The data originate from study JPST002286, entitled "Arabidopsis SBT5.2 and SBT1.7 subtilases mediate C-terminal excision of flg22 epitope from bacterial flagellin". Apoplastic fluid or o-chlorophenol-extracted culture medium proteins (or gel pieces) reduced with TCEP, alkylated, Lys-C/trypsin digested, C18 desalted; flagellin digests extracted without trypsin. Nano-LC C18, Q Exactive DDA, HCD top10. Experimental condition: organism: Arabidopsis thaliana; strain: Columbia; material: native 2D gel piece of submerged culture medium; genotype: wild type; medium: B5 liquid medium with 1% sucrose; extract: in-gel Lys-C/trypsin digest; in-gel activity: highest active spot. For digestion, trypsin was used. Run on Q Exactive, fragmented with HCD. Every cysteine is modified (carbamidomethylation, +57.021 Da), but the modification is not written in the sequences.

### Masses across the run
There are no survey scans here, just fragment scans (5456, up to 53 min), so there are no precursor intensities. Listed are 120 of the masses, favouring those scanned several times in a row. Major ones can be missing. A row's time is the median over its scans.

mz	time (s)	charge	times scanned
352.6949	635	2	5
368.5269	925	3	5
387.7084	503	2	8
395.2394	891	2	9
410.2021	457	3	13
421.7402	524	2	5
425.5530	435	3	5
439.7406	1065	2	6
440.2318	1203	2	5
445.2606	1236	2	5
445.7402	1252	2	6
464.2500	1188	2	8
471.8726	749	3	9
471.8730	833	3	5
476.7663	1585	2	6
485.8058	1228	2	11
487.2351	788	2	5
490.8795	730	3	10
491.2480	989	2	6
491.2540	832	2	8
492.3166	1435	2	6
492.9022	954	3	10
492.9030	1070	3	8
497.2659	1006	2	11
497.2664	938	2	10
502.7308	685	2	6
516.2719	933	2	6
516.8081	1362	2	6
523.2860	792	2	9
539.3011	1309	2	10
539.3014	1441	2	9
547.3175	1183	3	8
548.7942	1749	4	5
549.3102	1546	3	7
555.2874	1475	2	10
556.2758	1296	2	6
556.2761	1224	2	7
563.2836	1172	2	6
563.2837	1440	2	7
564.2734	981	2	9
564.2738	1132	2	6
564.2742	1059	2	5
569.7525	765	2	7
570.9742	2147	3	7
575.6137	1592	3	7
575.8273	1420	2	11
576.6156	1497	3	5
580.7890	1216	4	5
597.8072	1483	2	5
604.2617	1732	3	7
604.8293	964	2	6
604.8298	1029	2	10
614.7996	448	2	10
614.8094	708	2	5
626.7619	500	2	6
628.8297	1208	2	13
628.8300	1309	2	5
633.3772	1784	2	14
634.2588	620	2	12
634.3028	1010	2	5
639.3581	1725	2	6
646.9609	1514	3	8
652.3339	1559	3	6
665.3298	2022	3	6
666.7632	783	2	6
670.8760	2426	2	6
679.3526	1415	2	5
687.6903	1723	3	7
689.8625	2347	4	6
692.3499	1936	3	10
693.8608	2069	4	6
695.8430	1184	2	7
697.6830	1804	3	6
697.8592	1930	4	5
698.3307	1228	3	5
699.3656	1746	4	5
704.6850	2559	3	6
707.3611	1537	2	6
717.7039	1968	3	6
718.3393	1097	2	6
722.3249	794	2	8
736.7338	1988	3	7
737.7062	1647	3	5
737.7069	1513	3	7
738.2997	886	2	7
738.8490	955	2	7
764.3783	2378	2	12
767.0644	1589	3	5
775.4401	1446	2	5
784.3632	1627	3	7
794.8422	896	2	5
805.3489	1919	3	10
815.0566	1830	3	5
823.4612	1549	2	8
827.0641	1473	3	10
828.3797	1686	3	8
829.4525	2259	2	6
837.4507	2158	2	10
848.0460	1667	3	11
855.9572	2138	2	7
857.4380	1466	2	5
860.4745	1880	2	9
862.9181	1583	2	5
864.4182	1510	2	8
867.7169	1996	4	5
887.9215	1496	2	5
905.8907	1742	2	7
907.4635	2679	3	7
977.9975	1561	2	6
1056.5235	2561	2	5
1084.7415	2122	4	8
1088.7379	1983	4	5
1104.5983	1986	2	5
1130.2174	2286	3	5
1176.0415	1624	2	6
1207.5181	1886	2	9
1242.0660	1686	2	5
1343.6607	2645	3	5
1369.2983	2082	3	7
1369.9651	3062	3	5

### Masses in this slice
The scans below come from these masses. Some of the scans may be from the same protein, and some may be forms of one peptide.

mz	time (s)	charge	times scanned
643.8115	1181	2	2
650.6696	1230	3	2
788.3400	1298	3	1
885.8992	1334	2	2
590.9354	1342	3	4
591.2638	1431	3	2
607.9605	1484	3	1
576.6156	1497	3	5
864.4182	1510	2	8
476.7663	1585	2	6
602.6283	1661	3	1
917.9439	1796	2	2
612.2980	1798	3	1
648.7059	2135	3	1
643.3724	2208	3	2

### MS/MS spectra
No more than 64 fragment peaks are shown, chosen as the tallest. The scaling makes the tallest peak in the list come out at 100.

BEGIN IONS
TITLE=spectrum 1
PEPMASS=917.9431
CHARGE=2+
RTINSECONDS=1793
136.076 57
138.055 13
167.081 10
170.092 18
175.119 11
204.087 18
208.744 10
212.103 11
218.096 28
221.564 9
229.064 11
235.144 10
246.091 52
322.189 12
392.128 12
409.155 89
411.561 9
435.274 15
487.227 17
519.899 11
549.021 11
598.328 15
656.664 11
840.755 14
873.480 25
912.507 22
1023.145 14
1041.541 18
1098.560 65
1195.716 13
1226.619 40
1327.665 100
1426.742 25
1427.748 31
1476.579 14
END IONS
Fragment assignments: y1 175.12, y2 322.19, y3 435.27, y4 598.33, y7 912.51, y8 1041.54, y9 1098.56, y10 1226.62, y11 1327.67, y12 1426.74, b2 246.09, b3 409.16, b2-NH3 229.06, b3-NH3 392.13, a2 218.10, immonium Y 136.08, y12 13C 1427.75
Sequences that fit:
  NMYVTQGESLNYLFR [99%]

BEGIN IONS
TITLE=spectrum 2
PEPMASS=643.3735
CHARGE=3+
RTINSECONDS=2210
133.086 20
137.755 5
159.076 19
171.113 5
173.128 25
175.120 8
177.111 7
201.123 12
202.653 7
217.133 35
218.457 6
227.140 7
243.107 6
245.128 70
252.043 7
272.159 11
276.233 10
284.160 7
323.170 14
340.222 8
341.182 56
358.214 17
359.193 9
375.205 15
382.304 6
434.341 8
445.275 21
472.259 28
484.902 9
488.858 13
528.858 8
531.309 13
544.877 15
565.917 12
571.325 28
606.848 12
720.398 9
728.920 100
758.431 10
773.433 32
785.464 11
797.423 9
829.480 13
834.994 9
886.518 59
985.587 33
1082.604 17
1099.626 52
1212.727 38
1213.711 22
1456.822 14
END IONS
Fragment assignments: y3 375.21, y4 531.31, y6 773.43, y7 886.52, y8 985.59, y9 1099.63, y12 1456.82, y12^2 728.92, y13^2 785.46, b2 159.08, b3 272.16, b4 359.19, b8 829.48, y9-NH3 1082.60, b4-H2O 341.18, internal-GI 171.11, internal-IS-CO 173.13, internal-IS 201.12, internal-PF-CO 217.13, internal-PF 245.13, internal-IPF 358.21, internal-PFIN 472.26, internal-PFINV 571.33
Sequences that fit:
  TGISIPFINVLELRPMK [99%]

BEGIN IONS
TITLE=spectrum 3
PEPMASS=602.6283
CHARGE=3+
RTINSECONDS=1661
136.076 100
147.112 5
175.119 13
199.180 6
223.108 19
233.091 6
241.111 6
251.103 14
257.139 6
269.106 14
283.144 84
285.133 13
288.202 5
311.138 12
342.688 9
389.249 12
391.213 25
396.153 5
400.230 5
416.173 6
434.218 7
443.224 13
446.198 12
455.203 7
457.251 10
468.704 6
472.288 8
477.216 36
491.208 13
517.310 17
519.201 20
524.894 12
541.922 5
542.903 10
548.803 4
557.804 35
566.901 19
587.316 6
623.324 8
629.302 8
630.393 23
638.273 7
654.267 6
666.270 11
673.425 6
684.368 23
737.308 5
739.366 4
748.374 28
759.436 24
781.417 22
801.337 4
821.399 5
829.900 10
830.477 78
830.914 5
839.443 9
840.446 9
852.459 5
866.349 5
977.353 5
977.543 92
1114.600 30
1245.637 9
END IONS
Fragment assignments: y1 175.12, y2 288.20, y3 389.25, y4 517.31, y5 630.39, y6 759.44, y7 830.48, y8 977.54, y9 1114.60, y9^2 557.80, y10 1245.64, y10^2 623.32, y12^2 748.37, y13^2 829.90, b2 311.14, y9-H2O^2 548.80, y12-H2O^2 739.37, y13-NH3^2 821.40, a2 283.14, internal-YS-CO 223.11, internal-YS-H2O 233.09, internal-MH-CO 241.11, internal-YS 251.10, internal-HF-CO 257.14, internal-MH 269.11, internal-HF 285.13, internal-MHF 416.17, internal-SYMH 519.20, immonium Y 136.08
Sequences that fit:
  FYSYMHFAELQTLR [99%]

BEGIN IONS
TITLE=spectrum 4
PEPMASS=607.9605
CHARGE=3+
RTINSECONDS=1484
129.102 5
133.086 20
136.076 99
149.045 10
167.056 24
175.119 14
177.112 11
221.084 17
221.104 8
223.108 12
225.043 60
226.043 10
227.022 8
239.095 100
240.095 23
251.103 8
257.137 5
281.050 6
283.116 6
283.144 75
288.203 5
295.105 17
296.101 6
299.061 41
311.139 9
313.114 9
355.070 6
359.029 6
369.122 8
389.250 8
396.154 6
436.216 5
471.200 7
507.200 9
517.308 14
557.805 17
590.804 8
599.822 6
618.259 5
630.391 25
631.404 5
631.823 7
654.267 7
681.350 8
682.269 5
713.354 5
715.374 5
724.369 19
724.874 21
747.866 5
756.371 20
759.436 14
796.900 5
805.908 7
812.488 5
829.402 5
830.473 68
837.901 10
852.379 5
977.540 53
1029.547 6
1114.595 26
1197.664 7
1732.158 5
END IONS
Relative to scan 3, this peptide measures about 16.00 Da heavier. The peaks in common include scan 3's y3, y4, y5, y6, y7, y8, y9 and y9^2. Shifted by that mass, divided by the ion's charge: scan 3's y12^2 to 756.37, y13^2 to 837.90.
Fragment assignments: y1 175.12, y2 288.20, y3 389.25, y4 517.31, y5 630.39, y6 759.44, y7 830.47, y8 977.54, y9 1114.60, y9^2 557.81, y12^2 756.37, y13^2 837.90, b2 311.14, y12-CH4SO^2 724.37, a2 283.14, internal-YS-CO 223.11, internal-YS 251.10, immonium Y 136.08, y12-CH4SO^2 13C 724.87
Sequences that fit:
  FYSYM[Oxidation]HFAELQTLR [99%]

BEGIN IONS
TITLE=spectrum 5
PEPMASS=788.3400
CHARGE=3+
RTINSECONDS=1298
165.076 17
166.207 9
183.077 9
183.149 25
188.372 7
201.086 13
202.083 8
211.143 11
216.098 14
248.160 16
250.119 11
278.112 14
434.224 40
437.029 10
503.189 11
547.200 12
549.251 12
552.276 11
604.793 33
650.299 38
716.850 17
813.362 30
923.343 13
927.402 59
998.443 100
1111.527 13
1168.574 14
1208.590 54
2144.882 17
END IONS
Fragment assignments: y2 248.16, y4 434.22, y5 549.25, y6 650.30, y7 813.36, y8 927.40, y9 998.44, y10 1111.53, y11 1208.59, y11^2 604.79, b2 201.09, b2-H2O 183.08, internal-PL-CO 183.15, internal-NS 202.08, internal-PL 211.14, internal-NT 216.10, internal-YN-CO 250.12, internal-YN 278.11
Sequences that fit:
  EAYNSCNTTNPLANYTDGETK [99%]

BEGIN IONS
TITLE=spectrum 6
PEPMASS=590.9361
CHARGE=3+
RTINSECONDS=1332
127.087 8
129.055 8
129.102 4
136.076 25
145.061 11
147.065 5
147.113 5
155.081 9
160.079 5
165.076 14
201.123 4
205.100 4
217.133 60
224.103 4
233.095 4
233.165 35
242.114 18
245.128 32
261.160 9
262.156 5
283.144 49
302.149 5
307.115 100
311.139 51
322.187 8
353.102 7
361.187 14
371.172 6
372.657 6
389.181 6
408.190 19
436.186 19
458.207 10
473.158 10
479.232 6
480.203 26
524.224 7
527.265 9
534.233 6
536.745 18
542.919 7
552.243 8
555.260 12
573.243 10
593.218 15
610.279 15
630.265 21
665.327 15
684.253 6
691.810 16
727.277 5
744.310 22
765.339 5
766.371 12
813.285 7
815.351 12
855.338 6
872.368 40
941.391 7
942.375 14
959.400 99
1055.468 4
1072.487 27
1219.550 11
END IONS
Fragment assignments: y1 147.11, y3 436.19, y4 573.24, y5 630.27, y6 744.31, y6^2 372.66, y7 815.35, y8 872.37, y9 959.40, y9^2 480.20, y10 1072.49, y10^2 536.75, y11 1219.55, y11^2 610.28, y12^2 691.81, y13^2 765.34, y14^3 542.92, b2 145.06, b3 242.11, b4 389.18, b5 552.24, y1-H2O 129.10, y6-NH3 727.28, y8-NH3 855.34, y9-H2O 941.39, y9-NH3 942.38, b3-H2O 224.10, b4-H2O 371.17, b5-H2O 534.23, a4 361.19, internal-GP-CO 127.09, internal-GP 155.08, internal-IS 201.12, internal-PF-CO 217.13, internal-FI-CO 233.17, internal-PF 245.13, internal-FI 261.16, internal-FY-CO 283.14, internal-GPF 302.15, internal-FY 311.14, internal-PFY 408.19, internal-FYF 458.21, internal-PFYF 555.26, immonium Y 136.08
Sequences that fit:
  SGPFYFISGANGHCEK [99%]

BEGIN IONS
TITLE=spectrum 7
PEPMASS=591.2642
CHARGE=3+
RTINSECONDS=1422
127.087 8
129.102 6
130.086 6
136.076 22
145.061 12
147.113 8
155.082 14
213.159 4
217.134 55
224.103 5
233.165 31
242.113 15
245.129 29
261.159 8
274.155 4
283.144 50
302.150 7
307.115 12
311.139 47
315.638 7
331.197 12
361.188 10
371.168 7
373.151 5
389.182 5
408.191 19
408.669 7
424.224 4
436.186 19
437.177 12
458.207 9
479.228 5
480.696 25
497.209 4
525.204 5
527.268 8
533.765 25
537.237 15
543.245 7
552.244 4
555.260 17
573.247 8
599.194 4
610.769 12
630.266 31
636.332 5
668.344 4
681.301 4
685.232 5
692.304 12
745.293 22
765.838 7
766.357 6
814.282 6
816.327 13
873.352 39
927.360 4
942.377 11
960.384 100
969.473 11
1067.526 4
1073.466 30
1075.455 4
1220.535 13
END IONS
Compared with scan 6, the neutral mass is about 0.98 Da heavier. Recurring here: scan 6's b2, b3, b4, b5, y1, y3, y4 and y5. Shifted by that mass, divided by the ion's charge: that scan's y6 to 745.29, y6^2 to 373.15, y7 to 816.33, y8 to 873.35, y9 to 960.38.
Fragment assignments: y1 147.11, y3 436.19, y4 573.25, y5 630.27, y5^2 315.64, y6 745.29, y6^2 373.15, y7 816.33, y7^2 408.67, y8 873.35, y8^2 437.18, y9 960.38, y9^2 480.70, y10 1073.47, y10^2 537.24, y11 1220.54, y11^2 610.77, y12^2 692.30, y13^2 765.84, y14^3 543.25, b2 145.06, b3 242.11, b4 389.18, b5 552.24, y1-H2O 129.10, y1-NH3 130.09, y9-H2O 942.38, b3-H2O 224.10, b4-H2O 371.17, b6-H2O 681.30, a4 361.19, internal-GP-CO 127.09, internal-GP 155.08, internal-PF-CO 217.13, internal-FI-CO 233.17, internal-PF 245.13, internal-FI 261.16, internal-FY-CO 283.14, internal-GPF 302.15, internal-FY 311.14, internal-PFY 408.19, internal-YFI 424.22, internal-FYF 458.21, internal-PFYF 555.26, internal-PFYFI 668.34, immonium Y 136.08
Sequences that fit:
  SGPFYFISGAN[Deamidated]GHCEK [99%]

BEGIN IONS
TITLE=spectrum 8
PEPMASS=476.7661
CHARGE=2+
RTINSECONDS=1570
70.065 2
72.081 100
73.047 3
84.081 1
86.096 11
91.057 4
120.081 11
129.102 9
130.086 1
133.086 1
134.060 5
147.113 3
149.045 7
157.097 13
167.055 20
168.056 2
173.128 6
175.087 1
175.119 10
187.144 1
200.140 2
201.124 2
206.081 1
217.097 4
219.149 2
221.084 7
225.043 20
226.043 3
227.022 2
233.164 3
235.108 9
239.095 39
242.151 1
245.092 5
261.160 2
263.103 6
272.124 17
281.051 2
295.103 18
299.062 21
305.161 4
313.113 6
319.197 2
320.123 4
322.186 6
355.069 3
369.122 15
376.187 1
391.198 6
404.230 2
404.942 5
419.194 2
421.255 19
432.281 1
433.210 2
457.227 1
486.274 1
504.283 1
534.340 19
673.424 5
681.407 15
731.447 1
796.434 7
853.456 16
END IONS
Fragment assignments: y1 175.12, y2 322.19, y3 421.26, y4 534.34, y5 681.41, y6 796.43, y7 853.46, b2 157.10, b3 272.12, b4 419.19, y2-NH3 305.16, y3-NH3 404.23, a2 129.10, a4 391.20, internal-FI-CO 233.16, internal-DF-CO 235.11, internal-FI 261.16, internal-DF 263.10, internal-GDF 320.12, internal-DFI 376.19, internal-GDFI 433.21, immonium V 72.08, immonium L/I 86.10, immonium F 120.08
Sequences that fit:
  VGDFIVFR [99%]

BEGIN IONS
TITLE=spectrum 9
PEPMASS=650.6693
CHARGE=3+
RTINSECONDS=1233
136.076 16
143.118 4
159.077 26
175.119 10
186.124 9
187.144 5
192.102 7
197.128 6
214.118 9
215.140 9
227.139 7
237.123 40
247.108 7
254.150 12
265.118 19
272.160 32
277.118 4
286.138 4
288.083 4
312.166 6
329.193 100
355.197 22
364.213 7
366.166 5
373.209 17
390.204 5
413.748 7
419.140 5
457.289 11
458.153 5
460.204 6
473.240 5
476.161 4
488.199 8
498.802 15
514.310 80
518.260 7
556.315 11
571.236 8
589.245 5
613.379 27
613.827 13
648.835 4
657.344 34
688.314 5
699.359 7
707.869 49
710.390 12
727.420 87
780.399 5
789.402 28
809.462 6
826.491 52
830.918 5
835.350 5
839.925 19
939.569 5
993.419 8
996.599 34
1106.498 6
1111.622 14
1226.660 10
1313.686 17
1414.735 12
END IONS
Fragment assignments: y1 175.12, y3 329.19, y4 457.29, y5 514.31, y6 613.38, y7 727.42, y7^2 364.21, y8 826.49, y8^2 413.75, y9 939.57, y10 996.60, y10^2 498.80, y11 1111.62, y11^2 556.32, y12 1226.66, y12^2 613.83, y13 1313.69, y13^2 657.34, y14 1414.74, y14^2 707.87, y15^2 789.40, y16^2 839.93, b2 159.08, b3 272.16, b4 373.21, y3-NH3 312.17, y7-NH3 710.39, y8-NH3 809.46, y13-NH3^2 648.84, y14-NH3^2 699.36, y15-H2O^2 780.40, y16-H2O^2 830.92, b3-H2O 254.15, b4-H2O 355.20, b5-H2O 518.26, b10-H2O 993.42, b11-H2O 1106.50, internal-GK 186.12, internal-LT-CO 187.14, internal-LT-H2O 197.13, internal-VN 214.12, internal-LT 215.14, internal-TY-CO 237.12, internal-TY-H2O 247.11, internal-TY 265.12, internal-DGL 286.14, internal-DDG 288.08, internal-TYT 366.17, internal-TSDD 419.14, immonium Y 136.08
Sequences that fit:
  TGLTYTSDDGLVNVGKPGR [99%]

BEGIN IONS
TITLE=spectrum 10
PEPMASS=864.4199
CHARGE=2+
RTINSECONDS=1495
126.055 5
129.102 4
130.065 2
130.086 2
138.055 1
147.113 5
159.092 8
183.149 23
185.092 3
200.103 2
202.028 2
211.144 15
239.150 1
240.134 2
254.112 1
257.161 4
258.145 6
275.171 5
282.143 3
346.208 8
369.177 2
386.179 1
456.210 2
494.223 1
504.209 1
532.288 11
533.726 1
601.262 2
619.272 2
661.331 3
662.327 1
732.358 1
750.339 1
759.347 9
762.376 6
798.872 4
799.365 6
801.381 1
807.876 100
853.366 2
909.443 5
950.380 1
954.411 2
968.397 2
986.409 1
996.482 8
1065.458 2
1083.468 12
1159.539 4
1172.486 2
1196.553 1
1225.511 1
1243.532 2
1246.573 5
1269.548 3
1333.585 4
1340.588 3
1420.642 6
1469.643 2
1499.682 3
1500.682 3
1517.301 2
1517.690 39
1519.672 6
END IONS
Fragment assignments: y1 147.11, y2 275.17, y3 346.21, y4 532.29, y5 661.33, y6 762.38, y7 909.44, y8 996.48, y9 1159.54, y10 1246.57, y12 1420.64, y13 1517.69, y13^2 759.35, y14^2 807.88, b2 211.14, b7 732.36, b11 1196.55, y1-H2O 129.10, y1-NH3 130.09, y2-H2O 257.16, y2-NH3 258.15, y13-H2O 1499.68, y13-H2O^2 750.34, y14-H2O^2 798.87, y14-NH3^2 799.37, b8-H2O 801.38, a2 183.15, internal-PS 185.09, internal-AQ 200.10, internal-PPS 282.14, internal-PPSS 369.18, internal-WAQ 386.18, internal-PPSSS 456.21, internal-PPSSSY 619.27, immonium W 159.09, y13-H2O 13C 1500.68
Sequences that fit:
  IPPSSSYSFTEWAQK [99%]

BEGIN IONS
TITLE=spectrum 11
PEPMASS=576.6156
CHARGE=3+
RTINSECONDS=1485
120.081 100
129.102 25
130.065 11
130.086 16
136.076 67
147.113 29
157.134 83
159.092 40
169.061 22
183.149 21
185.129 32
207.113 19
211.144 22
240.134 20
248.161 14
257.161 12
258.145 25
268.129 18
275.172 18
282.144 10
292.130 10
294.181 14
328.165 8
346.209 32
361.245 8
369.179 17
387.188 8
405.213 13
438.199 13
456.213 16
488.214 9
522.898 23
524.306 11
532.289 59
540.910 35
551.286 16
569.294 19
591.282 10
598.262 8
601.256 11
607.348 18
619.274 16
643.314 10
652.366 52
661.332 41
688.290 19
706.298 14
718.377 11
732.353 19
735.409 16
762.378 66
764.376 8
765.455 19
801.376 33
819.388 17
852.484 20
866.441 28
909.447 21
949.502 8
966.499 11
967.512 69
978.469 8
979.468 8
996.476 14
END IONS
Same neutral mass as scan 10, at another charge and at about the same time. Recurring here: that scan's y1, y2, y3, y4, y5, y6, y7 and y8.
Fragment assignments: y1 147.11, y2 275.17, y3 346.21, y4 532.29, y5 661.33, y6 762.38, y7 909.45, y8 996.48, b2 211.14, b6 569.29, b7 732.35, b8 819.39, y1-H2O 129.10, y1-NH3 130.09, y2-H2O 257.16, y2-NH3 258.15, y5-H2O 643.31, y8-H2O 978.47, b6-H2O 551.29, b8-H2O 801.38, a2 183.15, internal-PPS 282.14, internal-PPSS 369.18, internal-TEWA 488.21, internal-PPSSSY 619.27, immonium F 120.08, immonium Y 136.08, immonium W 159.09, y8-H2O 13C 979.47
Sequences that fit:
  IPPSSSYSFTEWAQK [99%]
Looks chimeric with: ALNSIGAYLTK, charge 2, m/z 575.83; its peaks: b2 185.13, y2 248.16, y3 361.25, y4 524.31, y6 652.37, y7 765.46, y8 852.48

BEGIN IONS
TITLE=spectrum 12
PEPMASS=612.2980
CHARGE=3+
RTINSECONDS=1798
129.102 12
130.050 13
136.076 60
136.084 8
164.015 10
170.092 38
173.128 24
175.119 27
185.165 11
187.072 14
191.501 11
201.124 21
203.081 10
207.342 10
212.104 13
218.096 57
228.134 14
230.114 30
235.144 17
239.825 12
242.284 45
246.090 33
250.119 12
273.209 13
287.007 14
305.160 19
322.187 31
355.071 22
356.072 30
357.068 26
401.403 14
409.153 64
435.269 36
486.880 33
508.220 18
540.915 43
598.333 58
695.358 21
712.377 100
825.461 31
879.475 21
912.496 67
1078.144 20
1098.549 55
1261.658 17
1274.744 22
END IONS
The same neutral mass as scan 1, in a different charge state and at about the same time. Shared peaks include scan 1's b2, b3, y1, y2, y3, y4, y7 and y9.
Fragment assignments: y1 175.12, y2 322.19, y3 435.27, y4 598.33, y5 712.38, y6 825.46, y7 912.50, y9 1098.55, b2 246.09, b3 409.15, b4 508.22, y2-NH3 305.16, a2 218.10, internal-VT-CO 173.13, internal-GE 187.07, internal-VT 201.12, internal-TQ-H2O 212.10, internal-LN 228.13, internal-TQ 230.11, immonium Y 136.08
Sequences that fit:
  NMYVTQGESLNYLFR [99%]

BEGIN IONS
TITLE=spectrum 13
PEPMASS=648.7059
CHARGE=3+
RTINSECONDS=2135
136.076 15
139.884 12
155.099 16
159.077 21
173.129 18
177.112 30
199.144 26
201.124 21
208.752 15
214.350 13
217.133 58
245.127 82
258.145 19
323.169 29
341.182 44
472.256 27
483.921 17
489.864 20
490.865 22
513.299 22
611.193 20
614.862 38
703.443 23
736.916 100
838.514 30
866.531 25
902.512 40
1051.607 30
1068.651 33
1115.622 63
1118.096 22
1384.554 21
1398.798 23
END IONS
Relative to scan 2, the neutral mass is about 16.00 Da heavier. Shared peaks include that scan's b2. Shifted by that mass, divided by the ion's charge: that scan's y7 to 902.51, y9 to 1115.62, y12^2 to 736.92.
Fragment assignments: y7 902.51, y9 1115.62, y10^2 614.86, y12^2 736.92, b2 159.08, y7-CH4SO 838.51, b4-H2O 341.18, internal-GIS 258.15, internal-PFIN 472.26
Sequences that fit:
  TGISIPFINVLELRPM[Oxidation]K [90%]

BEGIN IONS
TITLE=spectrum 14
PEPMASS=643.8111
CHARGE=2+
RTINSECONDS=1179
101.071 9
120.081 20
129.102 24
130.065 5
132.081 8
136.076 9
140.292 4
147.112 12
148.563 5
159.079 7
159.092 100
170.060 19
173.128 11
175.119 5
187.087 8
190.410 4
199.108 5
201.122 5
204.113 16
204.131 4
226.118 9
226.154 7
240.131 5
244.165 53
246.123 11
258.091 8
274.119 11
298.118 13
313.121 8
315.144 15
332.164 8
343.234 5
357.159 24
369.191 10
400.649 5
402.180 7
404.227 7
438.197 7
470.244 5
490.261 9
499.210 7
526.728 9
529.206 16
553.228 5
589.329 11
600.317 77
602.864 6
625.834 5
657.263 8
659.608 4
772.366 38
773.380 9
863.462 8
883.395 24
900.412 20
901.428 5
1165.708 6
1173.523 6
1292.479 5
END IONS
Fragment assignments: y1 147.11, y2 244.17, y3 343.23, y5 600.32, y7 772.37, y10 1173.52, b2 201.12, y1-H2O 129.10, y2-H2O 226.15, y8-NH3 883.40, b3-H2O 369.19, a2 173.13, internal-SW-CO 246.12, internal-PC 258.09, internal-SW 274.12, internal-WQ 315.14, internal-PCV 357.16, immonium Q 101.07, immonium W 159.09
Sequences that fit:
  ISWQGDPCVPK [99%]

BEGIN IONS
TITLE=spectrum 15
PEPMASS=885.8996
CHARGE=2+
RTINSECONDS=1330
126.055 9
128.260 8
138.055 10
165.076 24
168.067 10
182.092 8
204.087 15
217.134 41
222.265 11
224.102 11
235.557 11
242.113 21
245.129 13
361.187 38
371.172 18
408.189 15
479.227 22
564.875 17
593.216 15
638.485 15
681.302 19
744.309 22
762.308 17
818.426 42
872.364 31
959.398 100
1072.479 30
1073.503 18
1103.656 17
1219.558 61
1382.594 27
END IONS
Same neutral mass as scan 6, in a different charge state and at about the same time. The peaks in common include that scan's b3, y6, y8, y9, y10 and y11.
Fragment assignments: y6 744.31, y8 872.36, y9 959.40, y10 1072.48, y11 1219.56, y12 1382.59, b3 242.11, b3-H2O 224.10, b4-H2O 371.17, b6-H2O 681.30, internal-PF-CO 217.13, internal-PF 245.13, internal-PFY 408.19
Sequences that fit:
  SGPFYFISGANGHCEK [90%]

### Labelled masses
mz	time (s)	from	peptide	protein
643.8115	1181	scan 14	ISWQGDPCVPK	SIF2 (or a close relative)
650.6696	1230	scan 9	TGLTYTSDDGLVNVGKPGR	SIF2
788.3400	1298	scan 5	EAYNSCNTTNPLANYTDGETK	ENODL14
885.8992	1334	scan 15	SGPFYFISGANGHCEK	ENODL14
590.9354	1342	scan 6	SGPFYFISGANGHCEK	ENODL14
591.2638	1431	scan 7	SGPFYFISGAN[Deamidated]GHCEK	ENODL14
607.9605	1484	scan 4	FYSYM[Oxidation]HFAELQTLR	SIF2
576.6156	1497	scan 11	IPPSSSYSFTEWAQK	ENODL14
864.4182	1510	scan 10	IPPSSSYSFTEWAQK	ENODL14
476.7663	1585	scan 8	VGDFIVFR	ENODL14
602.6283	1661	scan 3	FYSYMHFAELQTLR	SIF2
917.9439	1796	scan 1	NMYVTQGESLNYLFR	SIF2
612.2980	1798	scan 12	NMYVTQGESLNYLFR	SIF2
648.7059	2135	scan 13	TGISIPFINVLELRPM[Oxidation]K	SIF2
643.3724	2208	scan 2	TGISIPFINVLELRPMK	SIF2

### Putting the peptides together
- Scans 1, 2, 3, 4, 9, 12, 13 and 14: 5 peptides of non-specific serine/threonine protein kinase (SIF2, A0A1P8AVQ6, Arabidopsis thaliana). These scans cover residues 45-63, 157-173, 175-189, 266-279 and 374-384 of its 885 residues. 1 of the peptides could also come from a close relative.
- Scans 5, 6, 7, 8, 10, 11 and 15: 4 peptides of Early nodulin-like protein 14 (ENODL14, Q9SK27, Arabidopsis thaliana). These scans cover residues 42-56, 61-68, 82-102 and 108-123 of its 182 residues.